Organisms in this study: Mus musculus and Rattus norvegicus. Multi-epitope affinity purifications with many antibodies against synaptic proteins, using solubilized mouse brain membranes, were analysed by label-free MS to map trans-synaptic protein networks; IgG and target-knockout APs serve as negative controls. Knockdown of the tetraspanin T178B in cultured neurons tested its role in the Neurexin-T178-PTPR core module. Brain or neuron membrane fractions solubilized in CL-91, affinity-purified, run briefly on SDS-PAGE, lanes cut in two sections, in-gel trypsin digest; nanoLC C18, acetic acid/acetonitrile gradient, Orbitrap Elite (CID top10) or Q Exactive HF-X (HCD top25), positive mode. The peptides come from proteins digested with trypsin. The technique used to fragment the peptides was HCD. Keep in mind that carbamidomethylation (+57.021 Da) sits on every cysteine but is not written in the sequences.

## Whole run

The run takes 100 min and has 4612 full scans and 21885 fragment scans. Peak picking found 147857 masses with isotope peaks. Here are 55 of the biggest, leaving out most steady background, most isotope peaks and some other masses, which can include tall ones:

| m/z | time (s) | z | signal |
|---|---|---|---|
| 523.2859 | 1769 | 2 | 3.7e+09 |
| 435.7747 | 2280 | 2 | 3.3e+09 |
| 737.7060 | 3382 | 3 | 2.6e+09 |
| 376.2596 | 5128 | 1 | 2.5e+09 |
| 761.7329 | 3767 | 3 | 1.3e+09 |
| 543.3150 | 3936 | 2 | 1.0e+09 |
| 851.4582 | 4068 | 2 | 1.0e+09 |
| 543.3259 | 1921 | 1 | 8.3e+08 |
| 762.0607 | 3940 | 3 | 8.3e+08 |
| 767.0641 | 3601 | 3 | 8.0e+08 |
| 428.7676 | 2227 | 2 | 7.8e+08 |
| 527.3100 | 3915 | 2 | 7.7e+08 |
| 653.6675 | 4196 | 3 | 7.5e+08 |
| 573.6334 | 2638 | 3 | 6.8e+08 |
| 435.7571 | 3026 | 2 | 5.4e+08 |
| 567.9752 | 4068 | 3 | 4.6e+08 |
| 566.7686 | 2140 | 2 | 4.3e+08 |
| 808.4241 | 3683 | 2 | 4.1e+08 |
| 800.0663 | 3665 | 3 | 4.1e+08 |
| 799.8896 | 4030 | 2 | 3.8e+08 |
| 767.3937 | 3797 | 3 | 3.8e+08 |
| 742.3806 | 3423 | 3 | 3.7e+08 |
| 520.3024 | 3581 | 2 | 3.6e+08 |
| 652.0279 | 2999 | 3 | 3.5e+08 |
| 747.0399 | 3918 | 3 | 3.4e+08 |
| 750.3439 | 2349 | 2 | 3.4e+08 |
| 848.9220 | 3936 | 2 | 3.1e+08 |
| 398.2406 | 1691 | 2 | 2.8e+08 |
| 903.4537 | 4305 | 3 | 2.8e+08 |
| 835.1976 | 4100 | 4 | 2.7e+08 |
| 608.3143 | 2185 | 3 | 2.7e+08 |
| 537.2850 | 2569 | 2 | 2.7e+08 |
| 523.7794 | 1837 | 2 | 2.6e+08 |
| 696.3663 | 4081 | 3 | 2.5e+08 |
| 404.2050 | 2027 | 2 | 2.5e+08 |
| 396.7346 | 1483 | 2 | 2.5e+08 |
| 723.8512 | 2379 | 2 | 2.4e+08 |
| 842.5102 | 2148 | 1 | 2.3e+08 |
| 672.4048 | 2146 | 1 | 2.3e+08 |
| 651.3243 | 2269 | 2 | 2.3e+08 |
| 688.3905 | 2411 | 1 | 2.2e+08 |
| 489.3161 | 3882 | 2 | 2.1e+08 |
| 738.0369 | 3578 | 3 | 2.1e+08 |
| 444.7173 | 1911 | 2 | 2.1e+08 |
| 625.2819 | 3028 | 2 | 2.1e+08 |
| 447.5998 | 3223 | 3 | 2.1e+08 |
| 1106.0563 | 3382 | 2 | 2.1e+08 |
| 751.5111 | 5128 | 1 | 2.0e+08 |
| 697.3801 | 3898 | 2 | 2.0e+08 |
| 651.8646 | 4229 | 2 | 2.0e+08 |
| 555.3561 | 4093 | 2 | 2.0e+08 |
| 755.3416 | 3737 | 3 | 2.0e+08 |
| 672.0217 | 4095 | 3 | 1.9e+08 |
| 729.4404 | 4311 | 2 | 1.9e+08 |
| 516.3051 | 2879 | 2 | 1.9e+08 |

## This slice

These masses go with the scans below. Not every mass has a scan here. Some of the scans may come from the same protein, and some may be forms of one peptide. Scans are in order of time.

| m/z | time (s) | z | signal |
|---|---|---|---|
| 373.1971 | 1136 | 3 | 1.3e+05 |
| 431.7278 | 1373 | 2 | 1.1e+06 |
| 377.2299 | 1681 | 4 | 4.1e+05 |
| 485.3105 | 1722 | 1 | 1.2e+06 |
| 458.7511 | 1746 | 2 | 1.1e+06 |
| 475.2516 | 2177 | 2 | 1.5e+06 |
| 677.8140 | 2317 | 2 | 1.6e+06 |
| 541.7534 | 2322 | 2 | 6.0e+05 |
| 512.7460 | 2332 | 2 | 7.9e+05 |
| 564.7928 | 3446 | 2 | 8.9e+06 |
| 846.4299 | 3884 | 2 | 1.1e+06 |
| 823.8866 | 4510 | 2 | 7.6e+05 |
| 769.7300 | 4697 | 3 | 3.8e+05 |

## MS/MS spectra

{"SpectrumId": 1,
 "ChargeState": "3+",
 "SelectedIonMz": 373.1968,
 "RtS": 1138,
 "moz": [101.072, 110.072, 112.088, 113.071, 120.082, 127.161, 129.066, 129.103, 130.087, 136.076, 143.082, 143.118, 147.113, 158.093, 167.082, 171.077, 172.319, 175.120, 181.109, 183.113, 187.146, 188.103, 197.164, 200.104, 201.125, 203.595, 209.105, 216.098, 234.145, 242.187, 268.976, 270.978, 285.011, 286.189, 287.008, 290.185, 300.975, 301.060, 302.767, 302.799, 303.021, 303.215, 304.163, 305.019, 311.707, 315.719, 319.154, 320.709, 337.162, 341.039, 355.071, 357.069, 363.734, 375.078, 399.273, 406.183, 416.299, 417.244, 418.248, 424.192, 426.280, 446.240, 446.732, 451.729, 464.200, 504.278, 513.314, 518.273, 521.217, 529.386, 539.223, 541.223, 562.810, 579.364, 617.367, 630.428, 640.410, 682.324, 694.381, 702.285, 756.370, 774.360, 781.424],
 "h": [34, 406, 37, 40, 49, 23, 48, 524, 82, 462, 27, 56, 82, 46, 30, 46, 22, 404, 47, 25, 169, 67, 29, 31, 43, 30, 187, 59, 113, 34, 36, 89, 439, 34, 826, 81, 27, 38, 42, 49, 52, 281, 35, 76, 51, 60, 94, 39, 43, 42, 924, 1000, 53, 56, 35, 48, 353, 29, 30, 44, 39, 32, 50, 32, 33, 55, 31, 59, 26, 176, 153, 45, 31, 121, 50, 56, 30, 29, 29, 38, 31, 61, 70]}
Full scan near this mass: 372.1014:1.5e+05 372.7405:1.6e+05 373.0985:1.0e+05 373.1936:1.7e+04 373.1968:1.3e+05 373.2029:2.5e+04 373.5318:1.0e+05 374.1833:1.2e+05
Putative peptide: HAQSDYLKR
Confidence: 0.99
What each peak is:
175.120 y1
303.215 y2
416.299 y3
579.364 y4
290.185 y4++
781.424 y6
209.105 b2
337.162 b3
424.192 b4
539.223 b5
702.285 b6
158.093 y1-NH3
286.189 y2-NH3
399.273 y3-NH3
446.240 y7-H2O++
446.732 y7-NH3++
319.154 b3-H2O
406.183 b4-H2O
203.595 b4-H2O++
521.217 b5-H2O
181.109 a2
101.072 immonium Q
110.072 immonium H
112.088 immonium R-NH3
136.076 immonium Y

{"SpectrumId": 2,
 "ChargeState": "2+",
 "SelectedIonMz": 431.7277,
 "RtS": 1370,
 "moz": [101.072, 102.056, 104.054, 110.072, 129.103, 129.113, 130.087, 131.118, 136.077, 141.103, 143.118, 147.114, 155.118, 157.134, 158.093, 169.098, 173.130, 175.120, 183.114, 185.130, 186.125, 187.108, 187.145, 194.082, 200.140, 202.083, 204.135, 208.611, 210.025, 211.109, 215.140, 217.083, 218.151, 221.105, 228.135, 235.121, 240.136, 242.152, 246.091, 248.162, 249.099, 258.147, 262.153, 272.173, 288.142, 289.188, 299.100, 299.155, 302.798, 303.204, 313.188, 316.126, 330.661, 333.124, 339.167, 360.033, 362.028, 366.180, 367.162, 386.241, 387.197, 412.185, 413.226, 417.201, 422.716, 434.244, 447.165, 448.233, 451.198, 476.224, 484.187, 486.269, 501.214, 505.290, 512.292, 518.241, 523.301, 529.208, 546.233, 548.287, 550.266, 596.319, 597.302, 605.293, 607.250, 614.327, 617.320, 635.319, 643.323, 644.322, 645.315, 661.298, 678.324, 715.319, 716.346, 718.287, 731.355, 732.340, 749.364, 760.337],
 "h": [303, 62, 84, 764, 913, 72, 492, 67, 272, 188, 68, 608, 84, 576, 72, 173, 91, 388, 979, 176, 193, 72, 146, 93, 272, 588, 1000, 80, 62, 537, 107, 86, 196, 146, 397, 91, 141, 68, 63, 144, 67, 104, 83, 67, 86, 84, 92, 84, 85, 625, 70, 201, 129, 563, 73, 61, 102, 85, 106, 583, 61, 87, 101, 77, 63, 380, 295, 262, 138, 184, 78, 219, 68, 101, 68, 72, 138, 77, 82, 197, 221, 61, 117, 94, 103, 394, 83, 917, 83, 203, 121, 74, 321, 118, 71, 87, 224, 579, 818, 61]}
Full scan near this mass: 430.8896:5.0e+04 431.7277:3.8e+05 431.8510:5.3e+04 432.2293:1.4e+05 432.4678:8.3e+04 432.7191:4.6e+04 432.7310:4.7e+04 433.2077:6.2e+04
Putative peptide: LNSNMVGK
Confidence: 0.99
What each peak is:
147.114 y1
204.135 y2
303.204 y3
434.244 y4
548.287 y5
635.319 y6
749.364 y7
228.135 b2
716.346 b7
129.103 y1-H2O
130.087 y1-NH3
186.125 y2-H2O
187.108 y2-NH3
731.355 y7-H2O
732.340 y7-NH3
366.180 y7-H2O++
211.109 b2-NH3
412.185 b4-NH3
200.140 a2
316.126 internal NSN
333.124 internal SNM
447.165 internal NSNM
104.054 immonium M

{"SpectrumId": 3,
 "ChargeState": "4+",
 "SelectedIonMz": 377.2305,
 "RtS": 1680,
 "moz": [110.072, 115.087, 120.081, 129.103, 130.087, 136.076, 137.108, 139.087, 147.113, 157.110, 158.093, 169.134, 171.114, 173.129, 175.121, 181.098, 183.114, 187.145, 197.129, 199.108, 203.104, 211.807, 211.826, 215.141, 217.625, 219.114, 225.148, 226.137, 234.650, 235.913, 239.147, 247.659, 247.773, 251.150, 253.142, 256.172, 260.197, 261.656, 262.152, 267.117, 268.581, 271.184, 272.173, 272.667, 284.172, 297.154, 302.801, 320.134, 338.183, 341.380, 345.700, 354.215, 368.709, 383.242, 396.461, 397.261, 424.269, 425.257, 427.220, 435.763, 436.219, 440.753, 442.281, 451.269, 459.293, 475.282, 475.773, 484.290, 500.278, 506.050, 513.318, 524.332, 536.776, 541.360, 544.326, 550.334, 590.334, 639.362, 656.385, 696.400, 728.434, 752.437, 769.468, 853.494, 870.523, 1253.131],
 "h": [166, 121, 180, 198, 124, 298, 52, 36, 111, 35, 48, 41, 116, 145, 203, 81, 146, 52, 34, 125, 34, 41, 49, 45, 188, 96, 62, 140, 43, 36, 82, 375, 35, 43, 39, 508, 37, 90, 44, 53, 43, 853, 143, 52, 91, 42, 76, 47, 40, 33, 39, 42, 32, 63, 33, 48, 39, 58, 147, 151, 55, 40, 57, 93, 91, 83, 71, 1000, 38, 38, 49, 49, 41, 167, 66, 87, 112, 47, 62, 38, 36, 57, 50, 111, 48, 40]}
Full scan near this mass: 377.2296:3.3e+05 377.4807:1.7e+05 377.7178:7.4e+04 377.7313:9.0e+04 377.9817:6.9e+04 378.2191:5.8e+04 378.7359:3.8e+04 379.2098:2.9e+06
Putative peptide: KKNPAPTIDIRPR
Confidence: 0.99
What each peak is:
175.121 y1
272.173 y2
541.360 y4
271.184 y4++
656.385 y5
769.468 y6
870.523 y7
435.763 y7++
484.290 y8++
129.103 b2++
234.650 b4++
284.172 b8+++
157.110 y1-H2O
158.093 y1-NH3
524.332 y4-NH3
639.362 y5-NH3
752.437 y6-NH3
853.494 y7-NH3
475.282 y8-H2O++
475.773 y8-NH3++
354.215 b3-NH3
451.269 b4-NH3
226.137 b4-NH3++
261.656 b5-NH3++
171.114 internal PT-CO
181.098 internal PT-H2O
187.145 internal TI-CO
197.129 internal TI-H2O
199.108 internal PT
215.141 internal TI
427.220 internal PTID

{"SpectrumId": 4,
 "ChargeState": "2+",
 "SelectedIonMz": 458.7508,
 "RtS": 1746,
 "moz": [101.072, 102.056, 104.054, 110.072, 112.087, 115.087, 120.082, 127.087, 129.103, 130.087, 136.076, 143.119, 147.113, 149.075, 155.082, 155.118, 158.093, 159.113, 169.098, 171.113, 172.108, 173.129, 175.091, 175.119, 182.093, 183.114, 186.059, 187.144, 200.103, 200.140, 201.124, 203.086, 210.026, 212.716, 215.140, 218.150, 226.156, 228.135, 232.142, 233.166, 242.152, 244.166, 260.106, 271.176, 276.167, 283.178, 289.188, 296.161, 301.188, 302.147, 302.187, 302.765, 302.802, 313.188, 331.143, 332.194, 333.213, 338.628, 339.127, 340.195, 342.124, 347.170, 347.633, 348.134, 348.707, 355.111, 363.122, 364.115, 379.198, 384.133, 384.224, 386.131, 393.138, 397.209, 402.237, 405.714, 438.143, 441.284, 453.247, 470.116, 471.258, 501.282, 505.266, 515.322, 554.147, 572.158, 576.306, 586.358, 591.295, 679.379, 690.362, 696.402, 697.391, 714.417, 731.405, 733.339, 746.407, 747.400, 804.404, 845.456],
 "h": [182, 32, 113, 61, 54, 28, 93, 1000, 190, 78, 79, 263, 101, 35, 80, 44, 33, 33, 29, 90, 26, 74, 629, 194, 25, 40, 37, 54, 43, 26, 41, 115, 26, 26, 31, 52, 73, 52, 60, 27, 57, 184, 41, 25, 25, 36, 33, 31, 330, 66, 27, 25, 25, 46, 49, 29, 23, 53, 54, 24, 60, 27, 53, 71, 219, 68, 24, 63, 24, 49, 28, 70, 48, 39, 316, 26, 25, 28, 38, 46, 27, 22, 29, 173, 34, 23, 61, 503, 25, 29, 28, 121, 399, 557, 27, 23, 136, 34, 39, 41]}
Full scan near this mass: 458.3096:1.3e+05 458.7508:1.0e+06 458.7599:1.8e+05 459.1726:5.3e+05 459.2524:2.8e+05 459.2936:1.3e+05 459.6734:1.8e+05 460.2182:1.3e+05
Putative peptide: AMQALTGPK
Confidence: 0.99
What each peak is:
147.113 y1
244.166 y2
301.188 y3
402.237 y4
515.322 y5
586.358 y6
714.417 y7
845.456 y8
203.086 b2
331.143 b3
129.103 y1-H2O
130.087 y1-NH3
226.156 y2-H2O
283.178 y3-H2O
384.224 y4-H2O
696.402 y7-H2O
697.391 y7-NH3
348.707 y7-H2O++
175.091 a2
127.087 internal GP-CO
155.082 internal GP
172.108 internal QA-CO
187.144 internal LT-CO
200.103 internal QA
215.140 internal LT
260.106 internal MQ
313.188 internal QAL
101.072 immonium Q
104.054 immonium M
Probably co-isolated: INVCVGQK (2+, m/z 459.25): b2 228.135, y3 332.194, y5 591.295, y6 690.362, y7 804.404

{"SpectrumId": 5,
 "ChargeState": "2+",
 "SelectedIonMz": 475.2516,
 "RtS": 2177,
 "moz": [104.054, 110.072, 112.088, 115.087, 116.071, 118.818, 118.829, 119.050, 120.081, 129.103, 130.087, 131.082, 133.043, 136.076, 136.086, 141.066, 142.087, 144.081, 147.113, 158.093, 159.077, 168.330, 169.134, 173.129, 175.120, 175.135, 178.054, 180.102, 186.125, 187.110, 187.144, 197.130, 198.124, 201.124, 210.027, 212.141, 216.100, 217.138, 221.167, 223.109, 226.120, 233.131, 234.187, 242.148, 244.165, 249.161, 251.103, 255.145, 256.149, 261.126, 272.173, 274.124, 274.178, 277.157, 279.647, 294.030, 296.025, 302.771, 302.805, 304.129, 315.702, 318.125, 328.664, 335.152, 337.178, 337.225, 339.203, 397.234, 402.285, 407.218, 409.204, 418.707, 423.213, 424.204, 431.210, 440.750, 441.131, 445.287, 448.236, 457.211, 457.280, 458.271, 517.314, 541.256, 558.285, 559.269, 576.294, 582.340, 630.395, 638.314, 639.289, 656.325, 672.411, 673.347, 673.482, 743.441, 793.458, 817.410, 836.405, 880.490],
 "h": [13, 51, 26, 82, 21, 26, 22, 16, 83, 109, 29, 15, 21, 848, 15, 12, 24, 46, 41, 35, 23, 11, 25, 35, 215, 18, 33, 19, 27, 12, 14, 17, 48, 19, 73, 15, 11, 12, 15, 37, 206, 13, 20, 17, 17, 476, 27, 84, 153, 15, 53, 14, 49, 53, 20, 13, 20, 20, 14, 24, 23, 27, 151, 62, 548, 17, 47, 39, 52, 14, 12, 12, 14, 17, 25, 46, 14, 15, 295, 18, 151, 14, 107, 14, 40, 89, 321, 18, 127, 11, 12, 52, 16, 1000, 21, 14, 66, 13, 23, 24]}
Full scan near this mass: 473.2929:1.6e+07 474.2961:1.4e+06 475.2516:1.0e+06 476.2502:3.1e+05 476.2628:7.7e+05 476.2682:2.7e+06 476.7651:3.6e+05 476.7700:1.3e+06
Putative peptide: LYPQICR
Confidence: 0.99
What each peak is:
175.120 y1
335.152 y2
448.236 y3
576.294 y4
673.347 y5
337.178 y5++
836.405 y6
418.707 y6++
277.157 b2
158.093 y1-NH3
318.125 y2-NH3
431.210 y3-NH3
558.285 y4-H2O
559.269 y4-NH3
656.325 y5-NH3
328.664 y5-NH3++
249.161 a2
198.124 internal PQ-CO
226.120 internal PQ
233.131 internal YP-CO
261.126 internal YP
274.124 internal IC
339.203 internal PQI
112.088 immonium R-NH3
133.043 immonium C(cam)
136.076 immonium Y

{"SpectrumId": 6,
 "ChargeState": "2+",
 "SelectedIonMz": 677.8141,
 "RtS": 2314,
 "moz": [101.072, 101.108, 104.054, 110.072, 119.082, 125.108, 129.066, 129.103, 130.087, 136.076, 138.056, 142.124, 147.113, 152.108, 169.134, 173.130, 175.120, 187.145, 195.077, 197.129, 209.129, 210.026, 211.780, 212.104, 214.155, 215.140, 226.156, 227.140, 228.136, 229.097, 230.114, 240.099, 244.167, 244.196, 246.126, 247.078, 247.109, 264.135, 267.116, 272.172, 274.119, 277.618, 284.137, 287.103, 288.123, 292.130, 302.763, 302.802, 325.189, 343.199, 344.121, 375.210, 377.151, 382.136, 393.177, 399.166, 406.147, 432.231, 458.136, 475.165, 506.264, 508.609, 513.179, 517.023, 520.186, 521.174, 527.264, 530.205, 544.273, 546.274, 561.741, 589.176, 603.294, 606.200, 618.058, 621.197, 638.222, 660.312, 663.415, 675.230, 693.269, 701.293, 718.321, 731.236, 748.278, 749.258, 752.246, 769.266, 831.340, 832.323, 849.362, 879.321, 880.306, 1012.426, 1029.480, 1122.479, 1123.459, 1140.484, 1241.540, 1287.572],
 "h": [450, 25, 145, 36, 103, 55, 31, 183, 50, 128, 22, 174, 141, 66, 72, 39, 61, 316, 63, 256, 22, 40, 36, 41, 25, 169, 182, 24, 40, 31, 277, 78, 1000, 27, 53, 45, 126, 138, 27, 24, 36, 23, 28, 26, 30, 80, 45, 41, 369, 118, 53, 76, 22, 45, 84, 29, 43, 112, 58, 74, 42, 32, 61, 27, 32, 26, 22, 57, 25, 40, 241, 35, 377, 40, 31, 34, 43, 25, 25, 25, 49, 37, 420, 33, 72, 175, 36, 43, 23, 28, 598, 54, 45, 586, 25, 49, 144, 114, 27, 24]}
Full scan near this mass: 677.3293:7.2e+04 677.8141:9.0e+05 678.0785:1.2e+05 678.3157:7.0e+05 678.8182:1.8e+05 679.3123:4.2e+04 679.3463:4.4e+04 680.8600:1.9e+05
Putative peptide: LTQYMDGNGMPK
Confidence: 0.99
What each peak is:
147.113 y1
244.167 y2
375.210 y3
432.231 y4
546.274 y5
603.294 y6
718.321 y7
849.362 y8
1012.426 y9
1140.484 y10
1241.540 y11
215.140 b2
343.199 b3
506.264 b4
129.103 y1-H2O
130.087 y1-NH3
226.156 y2-H2O
227.140 y2-NH3
701.293 y7-NH3
1122.479 y10-H2O
1123.459 y10-NH3
561.741 y10-H2O++
197.129 b2-H2O
325.189 b3-H2O
187.145 a2
212.104 internal TQ-H2O
230.114 internal TQ
247.078 internal MD
264.135 internal QY-CO
292.130 internal QY
344.121 internal DGNG
393.177 internal TQY
101.072 immonium Q
101.108 immonium K
104.054 immonium M
136.076 immonium Y

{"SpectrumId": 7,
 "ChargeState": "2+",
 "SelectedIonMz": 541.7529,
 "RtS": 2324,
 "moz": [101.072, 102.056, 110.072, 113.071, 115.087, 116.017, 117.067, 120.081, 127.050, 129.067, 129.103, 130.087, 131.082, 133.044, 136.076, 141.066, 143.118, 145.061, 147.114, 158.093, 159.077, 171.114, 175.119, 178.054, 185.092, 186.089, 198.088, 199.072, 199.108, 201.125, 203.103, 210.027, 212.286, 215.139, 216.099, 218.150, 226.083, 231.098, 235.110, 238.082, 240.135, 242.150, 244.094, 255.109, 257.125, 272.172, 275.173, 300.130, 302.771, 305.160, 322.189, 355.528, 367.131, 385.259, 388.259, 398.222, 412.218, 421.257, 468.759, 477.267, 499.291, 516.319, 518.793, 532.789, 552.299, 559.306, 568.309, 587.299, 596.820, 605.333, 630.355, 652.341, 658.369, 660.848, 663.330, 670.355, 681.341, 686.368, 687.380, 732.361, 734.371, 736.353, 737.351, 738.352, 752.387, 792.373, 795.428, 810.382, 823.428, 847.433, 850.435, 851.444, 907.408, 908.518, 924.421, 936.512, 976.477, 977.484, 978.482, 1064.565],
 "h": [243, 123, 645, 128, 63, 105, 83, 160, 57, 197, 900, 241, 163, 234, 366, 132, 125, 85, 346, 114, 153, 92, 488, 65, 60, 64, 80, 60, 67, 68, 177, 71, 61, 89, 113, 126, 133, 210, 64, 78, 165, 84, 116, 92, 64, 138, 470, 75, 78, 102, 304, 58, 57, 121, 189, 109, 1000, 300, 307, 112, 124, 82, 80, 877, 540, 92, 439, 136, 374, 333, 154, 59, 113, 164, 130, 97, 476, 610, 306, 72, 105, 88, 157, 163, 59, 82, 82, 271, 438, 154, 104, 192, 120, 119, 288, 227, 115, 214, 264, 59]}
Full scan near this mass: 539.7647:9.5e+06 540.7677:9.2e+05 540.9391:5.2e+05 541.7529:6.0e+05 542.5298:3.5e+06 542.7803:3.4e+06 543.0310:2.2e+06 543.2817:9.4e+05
Putative peptide: GTNEEMVFR
Confidence: 0.99
What each peak is:
175.119 y1
322.189 y2
421.257 y3
552.299 y4
681.341 y5
810.382 y6
924.421 y7
159.077 b2
158.093 y1-NH3
305.160 y2-NH3
663.330 y5-H2O
792.373 y6-H2O
907.408 y7-NH3
141.066 b2-H2O
255.109 b3-H2O
131.082 a2
102.056 immonium E
120.081 immonium F

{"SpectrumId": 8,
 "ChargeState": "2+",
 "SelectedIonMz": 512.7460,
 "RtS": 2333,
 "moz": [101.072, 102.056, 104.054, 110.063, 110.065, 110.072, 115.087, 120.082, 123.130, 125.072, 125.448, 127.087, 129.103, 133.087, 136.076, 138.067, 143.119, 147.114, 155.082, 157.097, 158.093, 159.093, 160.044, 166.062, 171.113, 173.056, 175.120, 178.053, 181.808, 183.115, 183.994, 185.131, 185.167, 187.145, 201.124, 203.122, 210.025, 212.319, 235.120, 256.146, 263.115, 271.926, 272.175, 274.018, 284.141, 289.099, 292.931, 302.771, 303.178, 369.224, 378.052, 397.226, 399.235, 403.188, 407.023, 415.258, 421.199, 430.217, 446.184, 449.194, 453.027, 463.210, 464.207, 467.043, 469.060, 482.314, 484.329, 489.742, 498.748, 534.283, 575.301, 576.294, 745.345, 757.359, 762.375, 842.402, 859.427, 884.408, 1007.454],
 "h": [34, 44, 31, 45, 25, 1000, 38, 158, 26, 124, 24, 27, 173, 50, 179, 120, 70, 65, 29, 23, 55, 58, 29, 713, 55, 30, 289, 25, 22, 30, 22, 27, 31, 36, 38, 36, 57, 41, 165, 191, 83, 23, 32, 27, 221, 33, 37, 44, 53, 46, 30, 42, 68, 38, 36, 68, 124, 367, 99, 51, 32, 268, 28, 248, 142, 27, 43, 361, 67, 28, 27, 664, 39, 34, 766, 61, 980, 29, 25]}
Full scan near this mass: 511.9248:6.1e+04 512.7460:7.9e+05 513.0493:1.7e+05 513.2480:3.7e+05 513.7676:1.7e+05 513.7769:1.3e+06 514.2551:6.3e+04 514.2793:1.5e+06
Putative peptide: [Formyl]-HPWICQR
Confidence: 0.90
What each peak is:
175.120 y1
303.178 y2
463.210 y3
576.294 y4
762.375 y5
859.427 y6
430.217 y6++
166.062 b1
263.115 b2
449.194 b3
158.093 y1-NH3
446.184 y3-NH3
745.345 y5-NH3
842.402 y6-NH3
138.067 a1
235.120 a2
421.199 a3
256.146 internal PW-CO
284.141 internal PW
289.099 internal CQ
397.226 internal PWI
101.072 immonium Q
110.072 immonium H
159.093 immonium W

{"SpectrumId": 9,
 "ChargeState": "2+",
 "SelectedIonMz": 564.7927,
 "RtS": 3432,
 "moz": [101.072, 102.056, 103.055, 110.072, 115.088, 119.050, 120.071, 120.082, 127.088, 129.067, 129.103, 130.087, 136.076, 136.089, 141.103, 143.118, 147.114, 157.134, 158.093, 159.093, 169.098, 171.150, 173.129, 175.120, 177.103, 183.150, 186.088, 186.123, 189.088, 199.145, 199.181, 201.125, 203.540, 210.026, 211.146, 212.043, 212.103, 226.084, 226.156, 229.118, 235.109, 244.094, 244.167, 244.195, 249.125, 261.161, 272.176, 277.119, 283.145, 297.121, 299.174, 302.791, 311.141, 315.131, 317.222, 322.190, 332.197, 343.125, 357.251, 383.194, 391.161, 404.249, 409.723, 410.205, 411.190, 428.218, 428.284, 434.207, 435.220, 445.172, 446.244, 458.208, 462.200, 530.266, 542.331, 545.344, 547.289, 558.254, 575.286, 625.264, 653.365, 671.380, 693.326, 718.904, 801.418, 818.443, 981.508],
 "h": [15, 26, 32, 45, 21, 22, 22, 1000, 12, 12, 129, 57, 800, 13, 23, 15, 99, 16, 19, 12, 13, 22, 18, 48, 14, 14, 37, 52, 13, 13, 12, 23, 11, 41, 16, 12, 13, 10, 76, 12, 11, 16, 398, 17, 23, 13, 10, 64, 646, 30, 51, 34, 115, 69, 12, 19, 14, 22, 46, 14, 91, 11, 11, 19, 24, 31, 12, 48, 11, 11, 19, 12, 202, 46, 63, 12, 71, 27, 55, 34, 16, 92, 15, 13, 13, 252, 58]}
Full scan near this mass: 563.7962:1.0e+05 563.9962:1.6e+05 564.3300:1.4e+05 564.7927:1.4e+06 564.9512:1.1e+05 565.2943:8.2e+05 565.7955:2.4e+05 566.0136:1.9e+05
Putative peptide: FYFENALPK
Confidence: 0.99
What each peak is:
147.114 y1
244.167 y2
357.251 y3
428.284 y4
542.331 y5
671.380 y6
818.443 y7
409.723 y7++
981.508 y8
311.141 b2
458.208 b3
129.103 y1-H2O
130.087 y1-NH3
226.156 y2-H2O
653.365 y6-H2O
801.418 y7-NH3
283.145 a2
158.093 internal NA-CO
183.150 internal LP-CO
186.088 internal NA
211.146 internal LP
226.084 internal EN-H2O
244.094 internal EN
249.125 internal FE-CO
277.119 internal FE
297.121 internal ENA-H2O
299.174 internal NAL
315.131 internal ENA
391.161 internal FEN
428.218 internal ENAL
462.200 internal FENA
102.056 immonium E
120.082 immonium F
136.076 immonium Y

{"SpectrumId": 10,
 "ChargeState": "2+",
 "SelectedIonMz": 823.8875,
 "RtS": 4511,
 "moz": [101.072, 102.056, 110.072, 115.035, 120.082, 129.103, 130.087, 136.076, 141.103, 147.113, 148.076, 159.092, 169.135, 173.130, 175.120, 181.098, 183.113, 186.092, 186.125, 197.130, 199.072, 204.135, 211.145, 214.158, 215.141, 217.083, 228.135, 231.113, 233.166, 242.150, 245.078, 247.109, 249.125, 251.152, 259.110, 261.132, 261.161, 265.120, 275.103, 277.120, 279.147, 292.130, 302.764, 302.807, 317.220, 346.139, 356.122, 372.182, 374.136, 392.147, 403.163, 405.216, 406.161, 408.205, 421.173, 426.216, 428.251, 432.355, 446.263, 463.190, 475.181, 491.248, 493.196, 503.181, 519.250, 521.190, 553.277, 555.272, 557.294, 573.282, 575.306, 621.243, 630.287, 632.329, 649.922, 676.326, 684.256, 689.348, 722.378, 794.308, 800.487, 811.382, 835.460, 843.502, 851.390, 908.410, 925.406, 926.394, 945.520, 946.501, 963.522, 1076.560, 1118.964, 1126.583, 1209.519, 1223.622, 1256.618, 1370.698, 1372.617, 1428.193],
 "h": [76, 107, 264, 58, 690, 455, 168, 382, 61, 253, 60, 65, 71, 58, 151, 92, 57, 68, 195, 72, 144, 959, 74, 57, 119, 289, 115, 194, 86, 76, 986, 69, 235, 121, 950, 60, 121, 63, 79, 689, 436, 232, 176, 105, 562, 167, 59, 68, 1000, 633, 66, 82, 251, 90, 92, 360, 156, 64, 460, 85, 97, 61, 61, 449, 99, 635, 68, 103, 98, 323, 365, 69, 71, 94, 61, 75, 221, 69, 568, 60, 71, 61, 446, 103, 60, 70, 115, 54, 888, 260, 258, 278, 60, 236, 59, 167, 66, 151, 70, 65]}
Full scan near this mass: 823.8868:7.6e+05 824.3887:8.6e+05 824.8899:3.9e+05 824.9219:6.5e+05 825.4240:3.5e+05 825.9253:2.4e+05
Putative peptide: [Formyl]-FTDEYQLFEELGK
Confidence: 0.85
What each peak is:
147.113 y1
204.135 y2
317.220 y3
446.263 y4
575.306 y5
722.378 y6
835.460 y7
963.522 y8
1126.583 y9
277.120 b2
392.147 b3
521.190 b4
684.256 b5
925.406 b7
129.103 y1-H2O
130.087 y1-NH3
186.125 y2-H2O
428.251 y4-H2O
557.294 y5-H2O
946.501 y8-NH3
259.110 b2-H2O
374.136 b3-H2O
503.181 b4-H2O
794.308 b6-H2O
148.076 a1
249.125 a2
493.196 a4
199.072 internal TD-H2O
214.158 internal QL-CO
217.083 internal TD
233.166 internal LF-CO
242.150 internal QL
245.078 internal DE
261.161 internal LF
292.130 internal YQ
403.163 internal EYQ-H2O
405.216 internal YQL
406.161 internal FEE
421.173 internal EYQ
519.250 internal LFEE
101.072 immonium Q
102.056 immonium E
120.082 immonium F
136.076 immonium Y

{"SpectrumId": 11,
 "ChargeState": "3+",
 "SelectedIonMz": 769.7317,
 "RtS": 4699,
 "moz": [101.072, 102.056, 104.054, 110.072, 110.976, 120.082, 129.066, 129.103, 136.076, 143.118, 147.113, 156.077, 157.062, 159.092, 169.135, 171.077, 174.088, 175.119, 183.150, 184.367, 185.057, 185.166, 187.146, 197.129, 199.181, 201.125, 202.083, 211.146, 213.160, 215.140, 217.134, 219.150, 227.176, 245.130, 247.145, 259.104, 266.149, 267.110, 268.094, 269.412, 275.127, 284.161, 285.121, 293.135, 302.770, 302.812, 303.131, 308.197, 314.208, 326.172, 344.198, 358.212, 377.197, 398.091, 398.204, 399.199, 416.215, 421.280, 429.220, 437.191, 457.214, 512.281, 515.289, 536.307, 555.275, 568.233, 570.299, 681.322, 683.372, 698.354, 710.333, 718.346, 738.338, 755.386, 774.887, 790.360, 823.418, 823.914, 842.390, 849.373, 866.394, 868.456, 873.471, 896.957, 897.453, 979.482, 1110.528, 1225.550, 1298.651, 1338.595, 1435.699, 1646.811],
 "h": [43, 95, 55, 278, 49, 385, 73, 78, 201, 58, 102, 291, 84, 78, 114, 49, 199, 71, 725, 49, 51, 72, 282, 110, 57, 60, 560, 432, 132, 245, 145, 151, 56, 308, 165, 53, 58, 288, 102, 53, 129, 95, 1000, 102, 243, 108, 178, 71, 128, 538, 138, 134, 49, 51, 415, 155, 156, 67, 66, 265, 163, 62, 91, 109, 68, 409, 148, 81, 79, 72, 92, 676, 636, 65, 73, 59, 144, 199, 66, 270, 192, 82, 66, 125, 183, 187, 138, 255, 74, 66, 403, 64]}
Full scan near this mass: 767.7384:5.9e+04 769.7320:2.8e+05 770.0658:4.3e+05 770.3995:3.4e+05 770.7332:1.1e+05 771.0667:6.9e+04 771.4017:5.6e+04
Putative peptide: NSTIVFPLPIDMLQGIMGSHH
Confidence: 0.99
What each peak is:
156.077 y1
293.135 y2
437.191 y4
568.233 y5
681.322 y6
738.338 y7
866.394 y8
979.482 y9
1110.528 y10
1225.550 y11
1435.699 y13
718.346 y13++
774.887 y14++
823.418 y15++
896.957 y16++
202.083 b2
303.131 b3
416.215 b4
515.289 b5
275.127 y2-H2O
849.373 y8-NH3
185.057 b2-NH3
285.121 b3-H2O
398.204 b4-H2O
174.088 a2
183.150 internal PL-CO
185.166 internal IV-CO
187.146 internal TI-CO
197.129 internal TI-H2O
211.146 internal PL
213.160 internal IV
215.140 internal TI
217.134 internal FP-CO
219.150 internal VF-CO
245.130 internal FP
247.145 internal VF
308.197 internal PLP
314.208 internal TIV
326.172 internal PID
344.198 internal VFP
358.212 internal FPL
421.280 internal PLPI
457.214 internal PIDM
536.307 internal PLPID
570.299 internal PIDML
698.354 internal PIDMLQ
101.072 immonium Q
104.054 immonium M
110.072 immonium H
120.082 immonium F
823.914 y15++ isotope
897.453 y16++ isotope

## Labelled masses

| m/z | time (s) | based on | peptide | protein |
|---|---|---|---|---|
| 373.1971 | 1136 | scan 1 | HAQSDYLKR | Stx16 |
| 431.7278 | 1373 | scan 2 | LNSNMVGK | Gabrg2 (or a close relative) |
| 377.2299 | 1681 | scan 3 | KKNPAPTIDIRPR | Gabrg2 |
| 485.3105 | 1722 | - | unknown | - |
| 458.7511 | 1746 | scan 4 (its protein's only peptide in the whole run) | AMQALTGPK | Disp2 (rests on one peptide) |
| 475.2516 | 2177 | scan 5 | LYPQICR | Edil3 |
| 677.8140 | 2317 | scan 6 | LTQYMDGNGMPK | Camk2d |
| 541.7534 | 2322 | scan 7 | GTNEEMVFR | Edil3 |
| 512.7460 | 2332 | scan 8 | [Formyl]-HPWICQR | Camk2d |
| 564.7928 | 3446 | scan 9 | FYFENALPK | Camk2d |
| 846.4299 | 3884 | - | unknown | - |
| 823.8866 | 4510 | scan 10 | [Formyl]-FTDEYQLFEELGK | Camk2d |
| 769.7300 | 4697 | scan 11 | NSTIVFPLPIDMLQGIMGSHH | Stom |

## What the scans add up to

- Scans 2 and 3: 2 peptides of Gamma-aminobutyric acid receptor subunit gamma-2 (Gabrg2, P18508, Rattus norvegicus). These scans cover residues 136-143 and 372-384 of its 466 residues. 1 of the peptides could also come from a close relative.
- Scans 5 and 7: 2 peptides of EGF-like repeat and discoidin I-like domain-containing protein 3 (Edil3, O35474, Mus musculus). These scans cover residues 264-272 and 296-302 of its 480 residues.
- Scans 6, 8, 9 and 10: 4 peptides of Calcium/calmodulin-dependent protein kinase type II subunit delta (Camk2d, P15791, Rattus norvegicus). These scans cover residues 10-22, 269-275, 431-439 and 468-479 of its 533 residues.